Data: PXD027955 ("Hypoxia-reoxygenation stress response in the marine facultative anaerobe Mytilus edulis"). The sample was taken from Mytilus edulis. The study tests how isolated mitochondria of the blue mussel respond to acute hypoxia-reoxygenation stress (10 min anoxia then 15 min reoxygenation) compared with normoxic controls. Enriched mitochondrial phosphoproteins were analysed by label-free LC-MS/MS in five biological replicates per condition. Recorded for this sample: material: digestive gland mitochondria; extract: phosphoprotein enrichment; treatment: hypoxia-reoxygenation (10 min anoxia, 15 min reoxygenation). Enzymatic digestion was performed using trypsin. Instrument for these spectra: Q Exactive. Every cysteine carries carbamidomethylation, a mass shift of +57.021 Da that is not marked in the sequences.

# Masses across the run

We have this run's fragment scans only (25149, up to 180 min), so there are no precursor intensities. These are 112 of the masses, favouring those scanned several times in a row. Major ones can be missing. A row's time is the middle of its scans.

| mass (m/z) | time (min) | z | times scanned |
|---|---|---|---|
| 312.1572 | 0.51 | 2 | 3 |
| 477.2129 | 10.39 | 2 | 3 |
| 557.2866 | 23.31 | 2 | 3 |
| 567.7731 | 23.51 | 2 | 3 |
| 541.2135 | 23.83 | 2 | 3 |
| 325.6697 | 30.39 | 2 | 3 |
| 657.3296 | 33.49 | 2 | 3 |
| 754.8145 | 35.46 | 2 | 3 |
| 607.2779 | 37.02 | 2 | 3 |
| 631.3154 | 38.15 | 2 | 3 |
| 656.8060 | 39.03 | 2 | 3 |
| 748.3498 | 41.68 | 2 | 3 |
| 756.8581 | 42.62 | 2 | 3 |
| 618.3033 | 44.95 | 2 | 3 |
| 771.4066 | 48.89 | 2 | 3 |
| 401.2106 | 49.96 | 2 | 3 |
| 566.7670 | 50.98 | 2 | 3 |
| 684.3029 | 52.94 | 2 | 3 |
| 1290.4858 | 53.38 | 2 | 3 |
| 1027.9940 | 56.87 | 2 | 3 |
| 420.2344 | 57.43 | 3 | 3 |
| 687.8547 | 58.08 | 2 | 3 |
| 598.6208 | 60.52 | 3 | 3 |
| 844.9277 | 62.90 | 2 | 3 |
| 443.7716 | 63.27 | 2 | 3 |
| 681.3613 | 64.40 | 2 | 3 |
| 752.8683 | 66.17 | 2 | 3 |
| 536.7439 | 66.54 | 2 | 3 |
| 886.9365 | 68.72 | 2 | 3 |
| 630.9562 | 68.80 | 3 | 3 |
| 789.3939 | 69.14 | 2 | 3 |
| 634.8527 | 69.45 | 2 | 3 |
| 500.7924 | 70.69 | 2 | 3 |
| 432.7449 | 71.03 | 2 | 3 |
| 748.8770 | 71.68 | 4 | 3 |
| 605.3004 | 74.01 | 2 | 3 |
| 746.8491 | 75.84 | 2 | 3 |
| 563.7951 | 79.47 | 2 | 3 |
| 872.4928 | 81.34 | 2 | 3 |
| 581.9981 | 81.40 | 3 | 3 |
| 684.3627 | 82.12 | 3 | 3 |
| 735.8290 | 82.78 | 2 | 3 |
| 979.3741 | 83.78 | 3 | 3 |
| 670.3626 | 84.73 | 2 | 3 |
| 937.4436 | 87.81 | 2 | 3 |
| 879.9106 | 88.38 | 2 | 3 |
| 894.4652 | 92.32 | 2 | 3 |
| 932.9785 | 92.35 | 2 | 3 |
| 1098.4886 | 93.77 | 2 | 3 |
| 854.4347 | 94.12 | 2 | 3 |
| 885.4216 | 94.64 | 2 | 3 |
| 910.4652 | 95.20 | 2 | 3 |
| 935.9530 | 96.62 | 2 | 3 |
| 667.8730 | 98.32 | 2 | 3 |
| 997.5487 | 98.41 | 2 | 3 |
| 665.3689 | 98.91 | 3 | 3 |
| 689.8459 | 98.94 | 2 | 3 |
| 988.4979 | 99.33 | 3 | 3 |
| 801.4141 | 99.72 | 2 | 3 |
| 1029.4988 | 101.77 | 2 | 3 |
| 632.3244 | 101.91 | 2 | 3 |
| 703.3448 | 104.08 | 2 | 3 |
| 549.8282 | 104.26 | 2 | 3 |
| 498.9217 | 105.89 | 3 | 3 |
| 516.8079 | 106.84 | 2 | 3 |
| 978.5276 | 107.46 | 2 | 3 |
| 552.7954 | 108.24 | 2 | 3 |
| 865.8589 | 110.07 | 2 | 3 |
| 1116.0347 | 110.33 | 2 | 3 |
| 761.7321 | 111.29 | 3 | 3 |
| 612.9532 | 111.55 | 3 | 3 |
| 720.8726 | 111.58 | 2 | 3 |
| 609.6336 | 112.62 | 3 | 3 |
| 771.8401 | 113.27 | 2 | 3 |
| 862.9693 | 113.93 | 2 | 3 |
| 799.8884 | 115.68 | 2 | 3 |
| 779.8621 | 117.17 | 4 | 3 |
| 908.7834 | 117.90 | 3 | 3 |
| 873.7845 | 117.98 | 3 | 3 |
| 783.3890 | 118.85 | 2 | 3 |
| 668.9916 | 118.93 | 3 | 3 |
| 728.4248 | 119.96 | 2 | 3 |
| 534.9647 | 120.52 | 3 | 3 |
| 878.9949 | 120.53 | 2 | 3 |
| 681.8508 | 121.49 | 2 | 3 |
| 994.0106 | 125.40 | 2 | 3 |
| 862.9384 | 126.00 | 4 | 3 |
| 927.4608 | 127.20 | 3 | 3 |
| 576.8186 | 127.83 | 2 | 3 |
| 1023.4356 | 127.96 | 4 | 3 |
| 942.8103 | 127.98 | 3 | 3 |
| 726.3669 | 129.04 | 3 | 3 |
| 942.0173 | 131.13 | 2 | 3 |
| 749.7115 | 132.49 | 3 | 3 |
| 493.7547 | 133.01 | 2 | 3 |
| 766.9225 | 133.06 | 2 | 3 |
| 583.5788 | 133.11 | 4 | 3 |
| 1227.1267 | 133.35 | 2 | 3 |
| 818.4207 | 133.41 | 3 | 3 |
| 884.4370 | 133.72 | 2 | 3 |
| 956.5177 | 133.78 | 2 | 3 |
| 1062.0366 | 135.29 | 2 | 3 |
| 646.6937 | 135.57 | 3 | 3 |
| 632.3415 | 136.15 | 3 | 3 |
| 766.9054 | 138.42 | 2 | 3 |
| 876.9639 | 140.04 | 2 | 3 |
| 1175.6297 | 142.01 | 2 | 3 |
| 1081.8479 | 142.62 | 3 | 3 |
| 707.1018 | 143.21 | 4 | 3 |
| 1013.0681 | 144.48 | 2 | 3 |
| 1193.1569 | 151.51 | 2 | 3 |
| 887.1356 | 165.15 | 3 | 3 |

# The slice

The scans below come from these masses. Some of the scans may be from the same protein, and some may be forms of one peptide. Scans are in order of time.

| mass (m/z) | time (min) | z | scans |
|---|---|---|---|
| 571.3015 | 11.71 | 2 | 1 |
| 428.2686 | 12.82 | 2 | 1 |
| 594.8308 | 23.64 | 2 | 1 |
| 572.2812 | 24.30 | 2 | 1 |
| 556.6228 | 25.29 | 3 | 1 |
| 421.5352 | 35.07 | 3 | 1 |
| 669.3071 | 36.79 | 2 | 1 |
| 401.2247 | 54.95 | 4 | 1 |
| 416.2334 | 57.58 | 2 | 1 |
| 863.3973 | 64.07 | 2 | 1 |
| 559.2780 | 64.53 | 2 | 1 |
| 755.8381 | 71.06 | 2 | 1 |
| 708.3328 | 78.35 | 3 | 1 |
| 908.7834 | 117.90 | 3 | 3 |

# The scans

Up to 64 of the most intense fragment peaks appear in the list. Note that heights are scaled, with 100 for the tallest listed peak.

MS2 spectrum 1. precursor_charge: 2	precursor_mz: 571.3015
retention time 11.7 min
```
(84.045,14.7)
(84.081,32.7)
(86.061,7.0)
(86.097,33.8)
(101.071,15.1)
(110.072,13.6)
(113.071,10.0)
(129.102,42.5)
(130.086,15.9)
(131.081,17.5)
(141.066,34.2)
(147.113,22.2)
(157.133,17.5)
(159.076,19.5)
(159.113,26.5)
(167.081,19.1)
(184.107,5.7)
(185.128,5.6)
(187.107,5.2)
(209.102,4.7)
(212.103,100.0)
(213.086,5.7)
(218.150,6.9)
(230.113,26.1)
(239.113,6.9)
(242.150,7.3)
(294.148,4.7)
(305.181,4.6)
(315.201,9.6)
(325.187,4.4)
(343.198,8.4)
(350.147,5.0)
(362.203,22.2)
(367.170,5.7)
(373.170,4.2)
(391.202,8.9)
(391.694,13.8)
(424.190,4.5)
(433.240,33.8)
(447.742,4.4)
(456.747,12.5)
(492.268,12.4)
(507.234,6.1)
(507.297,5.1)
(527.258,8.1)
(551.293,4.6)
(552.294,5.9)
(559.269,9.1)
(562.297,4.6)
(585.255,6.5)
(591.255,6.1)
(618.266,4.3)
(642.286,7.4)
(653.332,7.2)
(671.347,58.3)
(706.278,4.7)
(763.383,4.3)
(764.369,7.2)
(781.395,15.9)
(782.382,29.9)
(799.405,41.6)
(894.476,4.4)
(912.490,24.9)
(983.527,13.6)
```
First choice: GTALQTHAGSAK
Chance of being right: 99%
Annotation: 212.103: b3-H2O, 671.347: y7, 129.102: y1-H2O, 799.405: y8, 141.066: b2-H2O, 86.097: immonium L/I, 433.240: y5, 84.081: immonium K-NH3, 782.382: y8-NH3, 230.113: b3, 912.490: y9, 147.113: y1, 362.203: y4, 159.076: b2, 157.133: internal-AL-CO, 131.081: a2, 130.086: y1-NH3, 781.395: y8-H2O, 101.071: immonium Q, 84.045: immonium Q-NH3, 391.694: y8-NH3++, 110.072: immonium H, 983.527: y10, 456.747: y9++, 492.268: y10++, 315.201: a4, 391.202: y8-H2O++, 343.198: b4, 242.150: internal-LQ, 653.332: y7-H2O, 239.113: internal-TH, 218.150: y2, 367.170: internal-QTH, 185.128: internal-AL, 209.102: internal-HA, 305.181: y3, 562.297: p-H2O++, 325.187: b4-H2O, 447.742: y9-H2O++, 894.476: y9-H2O

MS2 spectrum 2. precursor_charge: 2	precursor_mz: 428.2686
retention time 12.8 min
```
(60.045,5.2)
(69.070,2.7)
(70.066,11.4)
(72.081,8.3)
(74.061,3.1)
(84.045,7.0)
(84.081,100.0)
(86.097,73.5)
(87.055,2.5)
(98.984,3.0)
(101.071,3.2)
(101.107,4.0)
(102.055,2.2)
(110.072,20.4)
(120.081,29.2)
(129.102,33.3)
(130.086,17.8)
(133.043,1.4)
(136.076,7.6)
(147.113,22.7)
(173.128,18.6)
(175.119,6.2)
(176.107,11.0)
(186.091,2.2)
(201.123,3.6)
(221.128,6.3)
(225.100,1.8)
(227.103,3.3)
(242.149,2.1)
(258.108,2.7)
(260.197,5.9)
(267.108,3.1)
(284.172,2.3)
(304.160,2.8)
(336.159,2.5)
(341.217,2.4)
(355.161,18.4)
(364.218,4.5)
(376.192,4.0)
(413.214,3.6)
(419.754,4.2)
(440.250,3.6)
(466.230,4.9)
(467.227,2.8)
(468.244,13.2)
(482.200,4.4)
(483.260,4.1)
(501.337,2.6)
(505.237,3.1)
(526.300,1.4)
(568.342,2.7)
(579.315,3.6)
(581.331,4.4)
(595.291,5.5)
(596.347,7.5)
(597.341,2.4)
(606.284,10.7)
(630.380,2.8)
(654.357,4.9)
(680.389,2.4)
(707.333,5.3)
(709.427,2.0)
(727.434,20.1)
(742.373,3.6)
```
First choice: KPEQIIK
Chance of being right: 99%
Annotation: 84.081: immonium K-NH3, 86.097: immonium L/I, 129.102: y1-H2O, 147.113: y1, 727.434: y6, 355.161: internal-PEQ, 130.086: y1-NH3, 468.244: internal-PEQI, 70.066: immonium P, 596.347: b5, 84.045: immonium E-H2O, 260.197: y2, 466.230: b4-NH3, 364.218: y6++, 581.331: internal-PEQII, 419.754: p-NH3++, 483.260: b4, 101.107: a1, 579.315: b5-NH3, 101.071: immonium Q, 630.380: y5, 568.342: a5, 501.337: y4, 102.055: immonium E, 709.427: b6

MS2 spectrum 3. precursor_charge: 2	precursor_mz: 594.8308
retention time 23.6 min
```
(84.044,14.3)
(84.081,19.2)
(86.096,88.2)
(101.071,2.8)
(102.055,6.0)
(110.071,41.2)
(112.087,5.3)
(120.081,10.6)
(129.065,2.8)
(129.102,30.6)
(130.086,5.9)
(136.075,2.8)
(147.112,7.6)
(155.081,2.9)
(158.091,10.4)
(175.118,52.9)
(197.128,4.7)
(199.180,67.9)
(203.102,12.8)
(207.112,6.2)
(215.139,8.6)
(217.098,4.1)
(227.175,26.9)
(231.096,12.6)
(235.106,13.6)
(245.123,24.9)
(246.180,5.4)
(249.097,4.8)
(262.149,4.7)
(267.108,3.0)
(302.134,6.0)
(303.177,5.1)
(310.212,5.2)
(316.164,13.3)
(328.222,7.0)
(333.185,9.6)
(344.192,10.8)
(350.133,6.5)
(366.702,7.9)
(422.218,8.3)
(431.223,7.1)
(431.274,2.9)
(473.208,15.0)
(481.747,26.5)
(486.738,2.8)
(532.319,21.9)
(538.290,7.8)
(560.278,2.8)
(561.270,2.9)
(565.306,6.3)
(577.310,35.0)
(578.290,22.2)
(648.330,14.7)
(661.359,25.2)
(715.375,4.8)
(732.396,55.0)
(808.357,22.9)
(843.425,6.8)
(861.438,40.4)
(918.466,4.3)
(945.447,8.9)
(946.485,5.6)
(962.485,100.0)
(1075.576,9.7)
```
First choice: LLTEAETQKR
Chance of being right: 99%
Annotation: 962.485: y8, 86.096: immonium L/I, 199.180: a2, 732.396: y6, 175.118: y1, 861.438: y7, 227.175: b2, 481.747: y8++, 661.359: y5, 532.319: y4, 84.081: immonium K-NH3, 84.044: immonium E-H2O, 203.102: internal-TE-CO, 231.096: internal-TE, 158.091: y1-NH3, 1075.576: y9, 215.139: internal-LT, 422.218: y7-H2O++, 366.702: y6++, 538.290: y9++, 431.223: y7++, 328.222: b3, 843.425: y7-H2O, 302.134: internal-TEA, 102.055: immonium E, 112.087: immonium R-NH3, 310.212: b3-H2O, 715.375: y6-NH3, 197.128: internal-LT-H2O, 431.274: y3, 101.071: immonium Q

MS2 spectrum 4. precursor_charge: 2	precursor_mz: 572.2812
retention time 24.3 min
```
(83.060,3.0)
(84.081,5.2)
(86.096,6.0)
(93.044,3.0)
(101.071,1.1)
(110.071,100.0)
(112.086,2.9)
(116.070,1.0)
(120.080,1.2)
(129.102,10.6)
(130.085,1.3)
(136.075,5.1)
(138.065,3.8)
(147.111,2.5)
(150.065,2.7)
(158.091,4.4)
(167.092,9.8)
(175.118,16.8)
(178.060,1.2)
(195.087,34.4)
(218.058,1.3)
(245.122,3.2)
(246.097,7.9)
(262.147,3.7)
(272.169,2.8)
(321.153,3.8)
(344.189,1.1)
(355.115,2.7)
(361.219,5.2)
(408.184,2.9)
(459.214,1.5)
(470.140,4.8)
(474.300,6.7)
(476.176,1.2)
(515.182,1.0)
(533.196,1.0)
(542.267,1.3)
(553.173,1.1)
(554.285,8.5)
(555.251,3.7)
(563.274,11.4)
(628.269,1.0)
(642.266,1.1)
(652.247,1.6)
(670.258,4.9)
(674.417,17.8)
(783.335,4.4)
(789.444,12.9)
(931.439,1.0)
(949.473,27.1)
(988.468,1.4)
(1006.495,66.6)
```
First choice: HGCDTVIVSR
Chance of being right: 99%
Annotation: 110.071: immonium H, 1006.495: y9, 195.087: b2, 949.473: y8, 674.417: y6, 175.118: y1, 789.444: y7, 563.274: p-H2O++, 167.092: a2, 474.300: y4, 86.096: immonium L/I, 361.219: y3, 670.258: b6, 470.140: b4, 158.091: y1-NH3, 783.335: b7, 262.147: y2, 245.122: y2-NH3, 112.086: immonium R-NH3, 355.115: b3, 652.247: b6-H2O, 218.058: internal-GC, 476.176: internal-CDTV, 344.189: y3-NH3, 642.266: a6

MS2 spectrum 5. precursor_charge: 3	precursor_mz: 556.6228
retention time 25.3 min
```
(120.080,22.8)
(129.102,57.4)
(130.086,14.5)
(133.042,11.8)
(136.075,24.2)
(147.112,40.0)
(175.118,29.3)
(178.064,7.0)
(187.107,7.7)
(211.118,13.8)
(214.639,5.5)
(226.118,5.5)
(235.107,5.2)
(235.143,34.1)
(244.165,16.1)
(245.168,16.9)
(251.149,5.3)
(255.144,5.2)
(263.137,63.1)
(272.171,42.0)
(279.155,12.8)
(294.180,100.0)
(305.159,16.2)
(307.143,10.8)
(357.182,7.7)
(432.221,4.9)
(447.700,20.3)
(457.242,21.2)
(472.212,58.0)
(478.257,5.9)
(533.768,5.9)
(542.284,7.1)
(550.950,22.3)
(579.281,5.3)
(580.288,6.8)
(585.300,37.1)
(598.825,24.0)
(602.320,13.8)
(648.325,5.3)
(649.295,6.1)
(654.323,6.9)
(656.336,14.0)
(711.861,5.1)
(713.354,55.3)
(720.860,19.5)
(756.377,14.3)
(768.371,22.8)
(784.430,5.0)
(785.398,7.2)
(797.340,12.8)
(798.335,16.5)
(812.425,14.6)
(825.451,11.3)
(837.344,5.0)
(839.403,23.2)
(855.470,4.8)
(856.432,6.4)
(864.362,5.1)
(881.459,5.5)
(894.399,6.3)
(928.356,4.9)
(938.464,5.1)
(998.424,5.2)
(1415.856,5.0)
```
First choice: AREDIQVANNERPR
Chance of being right: 99%
Annotation: 472.212: b4, 713.354: b6, 272.171: y2, 585.300: b5, 175.118: y1, 598.825: y10++, 839.403: y7-NH3, 768.371: y6-NH3, 550.950: p-NH3+++, 720.860: y12++, 812.425: b7, 656.336: y11++, 211.118: b2-NH3, 357.182: b3, 785.398: y6, 542.284: y9++, 654.323: y5-NH3, 856.432: y7, 533.768: y9-NH3++, 478.257: y8++, 214.639: y3++, 255.144: y2-NH3, 711.861: y12-H2O++, 938.464: y8-NH3, 784.430: a7

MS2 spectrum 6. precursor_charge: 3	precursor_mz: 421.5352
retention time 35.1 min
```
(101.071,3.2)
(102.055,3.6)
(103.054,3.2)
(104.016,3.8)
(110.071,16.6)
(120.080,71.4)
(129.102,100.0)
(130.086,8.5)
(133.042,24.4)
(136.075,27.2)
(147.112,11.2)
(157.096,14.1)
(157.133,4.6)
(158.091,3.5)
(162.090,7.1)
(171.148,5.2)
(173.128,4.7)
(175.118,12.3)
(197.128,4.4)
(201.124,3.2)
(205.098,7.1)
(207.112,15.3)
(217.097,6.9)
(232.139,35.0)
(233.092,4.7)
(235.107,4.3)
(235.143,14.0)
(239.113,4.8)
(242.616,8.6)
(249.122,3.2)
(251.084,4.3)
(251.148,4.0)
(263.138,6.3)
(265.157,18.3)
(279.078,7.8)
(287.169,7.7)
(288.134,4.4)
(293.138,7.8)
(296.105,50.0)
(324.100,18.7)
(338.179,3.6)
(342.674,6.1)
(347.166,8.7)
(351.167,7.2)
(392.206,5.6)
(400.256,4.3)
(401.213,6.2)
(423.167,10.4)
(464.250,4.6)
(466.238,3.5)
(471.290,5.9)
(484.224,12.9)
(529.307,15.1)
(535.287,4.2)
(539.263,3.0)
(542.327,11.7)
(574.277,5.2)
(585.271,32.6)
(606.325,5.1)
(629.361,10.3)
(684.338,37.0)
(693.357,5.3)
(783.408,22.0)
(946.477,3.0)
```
First choice: GVCYVVTHDGR
Chance of being right: 99%
Annotation: 129.102: a2, 296.105: internal-CY-CO, 684.338: y6, 232.139: y2, 585.271: y5, 136.075: immonium Y, 133.042: immonium C(cam), 783.408: y7, 324.100: internal-CY, 110.071: immonium H, 157.096: b2, 235.143: internal-YV-CO, 484.224: y4, 175.118: y1, 423.167: internal-VCY, 347.166: y3, 242.616: y4++, 293.138: y5++, 263.138: internal-YV, 342.674: y6++, 392.206: y7++, 239.113: internal-TH, 173.128: internal-VT-CO, 338.179: internal-VTH, 158.091: y1-NH3, 201.124: internal-VT, 946.477: y8

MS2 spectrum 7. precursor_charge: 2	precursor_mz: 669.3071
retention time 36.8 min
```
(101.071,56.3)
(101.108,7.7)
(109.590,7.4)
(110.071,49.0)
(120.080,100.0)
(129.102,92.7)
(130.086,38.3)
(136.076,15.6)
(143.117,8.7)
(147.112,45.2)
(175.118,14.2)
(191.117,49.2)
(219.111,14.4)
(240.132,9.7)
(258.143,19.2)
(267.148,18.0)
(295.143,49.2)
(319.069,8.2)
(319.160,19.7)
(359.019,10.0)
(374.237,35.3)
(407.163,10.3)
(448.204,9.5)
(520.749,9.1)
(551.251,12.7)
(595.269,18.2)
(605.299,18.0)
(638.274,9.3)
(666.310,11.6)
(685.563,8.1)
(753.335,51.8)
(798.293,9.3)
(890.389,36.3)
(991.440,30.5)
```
First choice: AFQTHSAFEGDK
Chance of being right: 99%
Annotation: 120.080: immonium F, 129.102: y1-H2O, 101.071: immonium Q, 753.335: y7, 191.117: a2, 110.071: immonium H, 147.112: y1, 130.086: y1-NH3, 890.389: y8, 991.440: y9, 319.160: y3, 595.269: y5, 219.111: b2, 551.251: y10-H2O++, 666.310: y6, 448.204: y4, 101.108: immonium K

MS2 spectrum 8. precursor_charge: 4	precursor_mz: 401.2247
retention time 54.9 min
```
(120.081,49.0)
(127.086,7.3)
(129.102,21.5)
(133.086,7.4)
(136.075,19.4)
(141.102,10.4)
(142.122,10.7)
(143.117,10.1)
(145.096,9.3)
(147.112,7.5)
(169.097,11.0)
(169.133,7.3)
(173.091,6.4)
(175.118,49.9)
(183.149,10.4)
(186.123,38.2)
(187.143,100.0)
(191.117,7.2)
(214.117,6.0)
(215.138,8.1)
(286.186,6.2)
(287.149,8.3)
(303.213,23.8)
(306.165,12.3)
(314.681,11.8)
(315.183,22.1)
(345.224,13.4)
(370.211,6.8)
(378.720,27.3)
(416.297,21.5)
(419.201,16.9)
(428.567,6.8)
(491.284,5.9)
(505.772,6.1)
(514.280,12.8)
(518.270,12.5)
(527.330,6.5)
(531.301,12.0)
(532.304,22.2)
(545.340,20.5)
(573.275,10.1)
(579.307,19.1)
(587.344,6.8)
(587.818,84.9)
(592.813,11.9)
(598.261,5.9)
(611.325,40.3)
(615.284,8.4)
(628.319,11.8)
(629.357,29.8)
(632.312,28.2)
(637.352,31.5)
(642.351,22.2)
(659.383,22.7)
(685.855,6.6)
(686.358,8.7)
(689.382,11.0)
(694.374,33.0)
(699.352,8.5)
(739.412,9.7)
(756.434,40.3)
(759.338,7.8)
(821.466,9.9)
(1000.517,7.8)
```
First choice: TINVFRDPNEIKR
Chance of being right: 99%
Annotation: 187.143: a2, 587.818: y9++, 175.118: y1, 120.081: immonium F, 756.434: y6, 186.123: internal-NV-CO, 694.374: y11++, 637.352: y10++, 378.720: y6++, 303.213: y2, 659.383: y5, 642.351: y5-NH3, 416.297: y3, 545.340: y4, 579.307: y9-NH3++, 419.201: internal-FRD, 514.280: y8++, 518.270: internal-VFRD, 739.412: y6-NH3, 686.358: y11-NH3++ 13C, 215.138: b2, 370.211: y6-NH3++, 685.855: y11-NH3++, 527.330: y4-H2O, 286.186: y2-NH3, 505.772: y8-NH3++, 214.117: internal-NV

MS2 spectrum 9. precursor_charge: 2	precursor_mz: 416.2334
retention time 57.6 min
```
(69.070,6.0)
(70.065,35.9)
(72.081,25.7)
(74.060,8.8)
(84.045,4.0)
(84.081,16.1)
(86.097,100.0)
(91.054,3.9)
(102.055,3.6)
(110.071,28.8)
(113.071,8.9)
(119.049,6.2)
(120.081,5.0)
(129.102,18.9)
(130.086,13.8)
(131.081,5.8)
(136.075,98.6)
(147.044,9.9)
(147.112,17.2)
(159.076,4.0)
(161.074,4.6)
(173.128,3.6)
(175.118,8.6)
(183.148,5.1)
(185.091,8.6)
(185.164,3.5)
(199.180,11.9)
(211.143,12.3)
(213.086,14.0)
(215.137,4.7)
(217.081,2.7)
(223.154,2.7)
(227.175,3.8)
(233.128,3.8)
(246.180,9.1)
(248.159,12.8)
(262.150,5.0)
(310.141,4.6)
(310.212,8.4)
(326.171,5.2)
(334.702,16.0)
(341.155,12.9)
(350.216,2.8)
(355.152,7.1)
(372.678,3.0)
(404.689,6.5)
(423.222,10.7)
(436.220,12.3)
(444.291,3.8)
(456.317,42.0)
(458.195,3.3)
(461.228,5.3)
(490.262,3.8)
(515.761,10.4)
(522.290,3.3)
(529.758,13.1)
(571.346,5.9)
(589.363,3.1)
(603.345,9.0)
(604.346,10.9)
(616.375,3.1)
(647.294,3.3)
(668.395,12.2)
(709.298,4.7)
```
First choice: YPDPLVK
Chance of being right: 99%
Annotation: 86.097: immonium L/I, 136.075: immonium Y, 456.317: y4, 70.065: immonium P, 72.081: immonium V, 129.102: y1-H2O, 147.112: y1, 84.081: immonium K-NH3, 334.702: y6++, 213.086: internal-PD, 130.086: y1-NH3, 211.143: internal-PL, 668.395: y6, 423.222: internal-PDPL, 246.180: y2, 185.091: internal-PD-CO, 310.212: internal-PLV, 571.346: y5, 326.171: internal-DPL, 183.148: internal-PL-CO, 310.141: internal-PDP, 233.128: a2, 522.290: internal-PDPLV

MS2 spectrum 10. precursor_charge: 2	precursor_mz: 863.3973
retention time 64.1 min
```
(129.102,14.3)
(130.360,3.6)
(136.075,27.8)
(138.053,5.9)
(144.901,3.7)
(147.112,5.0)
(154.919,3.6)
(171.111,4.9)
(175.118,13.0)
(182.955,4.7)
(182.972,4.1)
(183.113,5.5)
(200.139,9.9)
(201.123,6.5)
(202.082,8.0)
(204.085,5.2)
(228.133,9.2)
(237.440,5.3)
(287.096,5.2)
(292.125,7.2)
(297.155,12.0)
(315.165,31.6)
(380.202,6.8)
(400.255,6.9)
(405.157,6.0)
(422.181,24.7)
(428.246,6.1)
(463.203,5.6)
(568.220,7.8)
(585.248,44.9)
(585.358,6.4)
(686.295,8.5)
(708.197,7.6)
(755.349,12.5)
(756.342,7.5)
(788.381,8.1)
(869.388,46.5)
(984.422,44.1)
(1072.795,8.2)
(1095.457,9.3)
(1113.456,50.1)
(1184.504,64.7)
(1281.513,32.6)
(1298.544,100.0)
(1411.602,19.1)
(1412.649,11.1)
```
First choice: ISNINAEDNGIYSCR
Chance of being right: 99%
Annotation: 1298.544: y11, 1184.504: y10, 1113.456: y9, 869.388: y7, 585.248: y4, 984.422: y8, 1281.513: y11-NH3, 315.165: b3, 136.075: immonium Y, 422.181: y3, 1411.602: y12, 175.118: y1, 755.349: y6, 297.155: b3-H2O, 200.139: internal-NI-CO, 1095.457: y9-H2O, 228.133: internal-NI, 202.082: internal-SN, 568.220: y4-NH3, 400.255: a4, 201.123: b2, 428.246: b4, 405.157: y3-NH3, 183.113: b2-H2O, 287.096: internal-DNG, 171.111: internal-GI

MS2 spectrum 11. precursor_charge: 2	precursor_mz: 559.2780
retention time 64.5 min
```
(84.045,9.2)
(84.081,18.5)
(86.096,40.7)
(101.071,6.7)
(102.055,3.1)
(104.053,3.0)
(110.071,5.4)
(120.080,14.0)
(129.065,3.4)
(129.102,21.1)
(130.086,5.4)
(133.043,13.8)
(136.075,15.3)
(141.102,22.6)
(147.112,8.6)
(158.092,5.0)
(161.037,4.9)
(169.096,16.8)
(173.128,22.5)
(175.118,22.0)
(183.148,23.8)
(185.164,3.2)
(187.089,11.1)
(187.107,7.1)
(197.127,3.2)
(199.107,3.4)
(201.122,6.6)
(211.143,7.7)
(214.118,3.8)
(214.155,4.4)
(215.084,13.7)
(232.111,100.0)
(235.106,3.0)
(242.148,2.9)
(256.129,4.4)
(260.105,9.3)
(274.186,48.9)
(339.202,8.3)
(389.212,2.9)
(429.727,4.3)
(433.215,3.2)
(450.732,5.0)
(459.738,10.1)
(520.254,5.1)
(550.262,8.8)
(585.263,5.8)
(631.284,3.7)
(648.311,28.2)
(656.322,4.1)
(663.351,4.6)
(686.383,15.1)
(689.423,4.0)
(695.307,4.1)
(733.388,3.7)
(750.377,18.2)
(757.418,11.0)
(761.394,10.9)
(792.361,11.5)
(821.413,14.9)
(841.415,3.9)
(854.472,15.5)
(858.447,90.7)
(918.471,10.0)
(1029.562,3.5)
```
First choice: CVPIQMDVR
Chance of being right: 99%
Annotation: 232.111: a2, 858.447: y7, 274.186: y2, 86.096: immonium L/I, 648.311: y5, 183.148: internal-PI-CO, 175.118: y1, 133.043: a1, 761.394: y6, 260.105: b2, 84.045: immonium Q-NH3, 339.202: internal-PIQ, 211.143: internal-PI, 101.071: immonium Q, 520.254: y4, 158.092: y1-NH3, 214.155: internal-IQ-CO, 429.727: y7++, 841.415: y7-NH3, 631.284: y5-NH3, 197.127: internal-VP, 104.053: immonium M, 389.212: y3, 242.148: internal-IQ

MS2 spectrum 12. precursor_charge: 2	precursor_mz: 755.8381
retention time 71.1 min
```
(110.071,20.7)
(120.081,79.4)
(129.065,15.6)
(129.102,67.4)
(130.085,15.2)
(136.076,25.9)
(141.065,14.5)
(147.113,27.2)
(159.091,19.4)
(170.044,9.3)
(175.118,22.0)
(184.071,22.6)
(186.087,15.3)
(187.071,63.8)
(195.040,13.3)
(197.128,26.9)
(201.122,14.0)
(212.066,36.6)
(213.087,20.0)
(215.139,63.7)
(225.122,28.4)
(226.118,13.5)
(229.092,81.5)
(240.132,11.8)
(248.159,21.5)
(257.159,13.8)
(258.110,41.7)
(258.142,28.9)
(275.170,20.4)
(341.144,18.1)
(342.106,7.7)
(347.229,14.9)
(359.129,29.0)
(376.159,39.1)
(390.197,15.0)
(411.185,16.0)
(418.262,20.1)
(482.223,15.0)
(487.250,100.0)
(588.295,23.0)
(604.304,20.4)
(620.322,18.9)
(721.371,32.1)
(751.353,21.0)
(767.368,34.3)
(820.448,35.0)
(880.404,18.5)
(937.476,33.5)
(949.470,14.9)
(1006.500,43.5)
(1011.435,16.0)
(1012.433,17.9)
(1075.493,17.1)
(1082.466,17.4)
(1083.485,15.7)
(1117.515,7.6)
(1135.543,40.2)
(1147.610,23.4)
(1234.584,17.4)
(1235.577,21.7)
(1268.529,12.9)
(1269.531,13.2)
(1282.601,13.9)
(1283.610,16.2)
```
First choice: ELGEAMEYTPDQK
Chance of being right: 99%
Annotation: 487.250: y4, 129.102: y1-H2O, 215.139: a2, 258.142: y2-NH3, 225.122: b2-H2O, 147.113: y1, 136.076: immonium Y, 588.295: y5, 751.353: y6, 275.170: y2, 880.404: y7, 341.144: internal-PDQ, 1012.433: y8 13C, 1082.466: y9, 1011.435: y8, 411.185: b4-H2O, 130.085: y1-NH3, 390.197: y3, 482.223: b5-H2O, 257.159: y2-H2O, 1269.531: y11 13C, 1268.529: y11

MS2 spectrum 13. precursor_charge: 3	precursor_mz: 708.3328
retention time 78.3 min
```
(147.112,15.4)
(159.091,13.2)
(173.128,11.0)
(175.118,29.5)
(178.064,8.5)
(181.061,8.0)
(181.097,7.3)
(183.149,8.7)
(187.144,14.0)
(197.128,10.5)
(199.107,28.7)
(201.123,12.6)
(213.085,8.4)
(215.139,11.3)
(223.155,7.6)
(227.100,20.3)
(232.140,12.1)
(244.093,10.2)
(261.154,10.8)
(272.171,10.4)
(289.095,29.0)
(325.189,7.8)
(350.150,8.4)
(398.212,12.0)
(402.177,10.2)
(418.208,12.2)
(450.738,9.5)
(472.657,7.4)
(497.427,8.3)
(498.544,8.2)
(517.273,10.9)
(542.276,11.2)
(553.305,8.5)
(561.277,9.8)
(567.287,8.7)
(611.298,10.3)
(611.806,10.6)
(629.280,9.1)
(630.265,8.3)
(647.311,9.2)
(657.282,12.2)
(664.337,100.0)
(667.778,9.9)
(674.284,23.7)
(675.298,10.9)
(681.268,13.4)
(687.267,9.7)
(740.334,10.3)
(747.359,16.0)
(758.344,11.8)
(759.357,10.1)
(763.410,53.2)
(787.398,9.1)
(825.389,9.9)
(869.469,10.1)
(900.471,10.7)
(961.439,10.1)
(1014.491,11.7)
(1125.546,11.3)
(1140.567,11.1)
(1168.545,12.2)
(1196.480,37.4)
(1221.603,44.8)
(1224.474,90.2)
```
First choice: CQITGNPEPTYLWYHNK at M+2
Chance of being right: 95%
Annotation: 1221.603: y9, 289.095: b2, 674.284: b6, 747.359: y5, 147.112: y1, 159.091: immonium W, 398.212: y3, 261.154: y2, 611.298: y9++, 402.177: b3, 561.277: y4

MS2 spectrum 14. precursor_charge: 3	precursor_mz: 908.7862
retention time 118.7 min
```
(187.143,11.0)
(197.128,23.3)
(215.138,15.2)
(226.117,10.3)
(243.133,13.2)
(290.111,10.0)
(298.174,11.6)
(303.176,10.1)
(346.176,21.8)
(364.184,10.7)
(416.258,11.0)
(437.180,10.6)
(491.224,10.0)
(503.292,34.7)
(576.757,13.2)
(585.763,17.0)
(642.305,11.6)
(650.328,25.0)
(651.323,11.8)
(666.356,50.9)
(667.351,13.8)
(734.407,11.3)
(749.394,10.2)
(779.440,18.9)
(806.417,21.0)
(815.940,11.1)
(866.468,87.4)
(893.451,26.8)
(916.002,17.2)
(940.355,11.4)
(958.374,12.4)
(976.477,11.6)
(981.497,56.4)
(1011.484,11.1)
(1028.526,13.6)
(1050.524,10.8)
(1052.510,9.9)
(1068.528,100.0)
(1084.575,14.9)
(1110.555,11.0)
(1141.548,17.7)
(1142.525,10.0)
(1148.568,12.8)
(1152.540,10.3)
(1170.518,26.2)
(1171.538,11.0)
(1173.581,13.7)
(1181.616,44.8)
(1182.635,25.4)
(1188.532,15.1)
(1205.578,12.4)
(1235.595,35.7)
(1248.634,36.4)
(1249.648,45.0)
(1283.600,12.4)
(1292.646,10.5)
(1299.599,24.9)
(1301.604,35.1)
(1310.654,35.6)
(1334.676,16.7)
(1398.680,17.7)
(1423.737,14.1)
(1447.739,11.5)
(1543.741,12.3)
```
First choice: LVSCGSHSGTTTLLELSDSLYSLQR
Chance of being right: 99%
Annotation: 1068.528: y9, 866.468: y7, 981.497: y8, 666.356: y5, 1181.616: y10, 1310.654: y11, 1301.604: b13, 503.292: y4, 1170.518: b12-H2O, 197.128: internal-TL-H2O, 346.176: internal-SLY-H2O, 779.440: y6, 585.763: b12-H2O++, 215.138: internal-TL, 1188.532: b12, 1423.737: y12, 243.133: internal-LE, 1283.600: b13-H2O, 1543.741: b15, 642.305: b13-H2O++, 187.143: internal-TL-CO, 416.258: y3, 1050.524: y9-H2O, 364.184: internal-SLY, 1292.646: y11-H2O, 303.176: y2

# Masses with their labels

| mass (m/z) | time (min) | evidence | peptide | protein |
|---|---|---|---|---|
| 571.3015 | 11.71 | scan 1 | GTALQTHAGSAK | Peroxisomal 2,4-dienoyl-CoA reductase [(3E)-enoyl-CoA-producing] (A0A8S3Q4V4) |
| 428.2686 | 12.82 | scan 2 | KPEQIIK | Peroxisomal 2,4-dienoyl-CoA reductase [(3E)-enoyl-CoA-producing] (A0A8S3Q4V4) |
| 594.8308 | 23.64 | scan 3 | LLTEAETQKR | Band 7 domain-containing protein (A0A8S3PZF0) |
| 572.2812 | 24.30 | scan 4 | HGCDTVIVSR | Peroxisomal 2,4-dienoyl-CoA reductase [(3E)-enoyl-CoA-producing] (A0A8S3Q4V4) |
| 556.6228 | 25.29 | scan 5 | AREDIQVANNERPR | Band 7 domain-containing protein (A0A8S3PZF0) |
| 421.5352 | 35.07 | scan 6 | GVCYVVTHDGR | 40S ribosomal protein S4 (A0A8S3QPG8) |
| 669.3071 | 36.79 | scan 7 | AFQTHSAFEGDK | Eukaryotic translation initiation factor 4E type 3-A,Eukaryotic translation initiation factor 4E type 3,Eukaryotic translation initiation factor 4E type 3-B (A0A8S3Q9E3) |
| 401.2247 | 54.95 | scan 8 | TINVFRDPNEIKR | DNAI2 (A0A8S3V3F2) |
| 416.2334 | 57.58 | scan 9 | YPDPLVK | 40S ribosomal protein S4 (A0A8S3QPG8) |
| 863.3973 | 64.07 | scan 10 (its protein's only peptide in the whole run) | ISNINAEDNGIYSCR | receptor protein-tyrosine kinase (A0A8S3QDE0) (rests on one peptide) |
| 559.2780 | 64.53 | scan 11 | CVPIQMDVR | Peroxisomal 2,4-dienoyl-CoA reductase [(3E)-enoyl-CoA-producing] (A0A8S3Q4V4) |
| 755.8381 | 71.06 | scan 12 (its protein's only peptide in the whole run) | ELGEAMEYTPDQK | Large ribosomal subunit protein bL32m (A0A8S3V3A2) (rests on one peptide) |
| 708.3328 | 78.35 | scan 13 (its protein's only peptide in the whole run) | CQITGNPEPTYLWYHNK at M+2 | receptor protein-tyrosine kinase (A0A8S3QDE0) (rests on one peptide) |
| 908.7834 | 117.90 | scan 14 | LVSCGSHSGTTTLLELSDSLYSLQR | DNAI2 (A0A8S3V3F2) |

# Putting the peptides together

- Scans 1, 2, 4 and 11: 4 peptides of Peroxisomal 2,4-dienoyl-CoA reductase [(3E)-enoyl-CoA-producing] (MEDL_5164, A0A8S3Q4V4). These scans cover residues 45-54, 74-89 and 165-176 of its 375 residues.
- Scans 3 and 5: 2 peptides of Band 7 domain-containing protein (MEDL_3242, A0A8S3PZF0). These scans cover residues 193-216 of its 298 residues.
- Scans 6 and 9: 2 peptides of 40S ribosomal protein S4 (MEDL_13267, A0A8S3QPG8). These scans cover residues 136-146 and 150-156 of its 260 residues.
- Scans 8 and 14: 2 peptides of DNAI2 (MEDL_60548, A0A8S3V3F2). These scans cover residues 129-141 and 444-468 of its 641 residues.
- Scans 10 and 13: 2 peptides of receptor protein-tyrosine kinase (MEDL_8351, A0A8S3QDE0). These scans cover residues 34-50 and 70-84 of its 945 residues.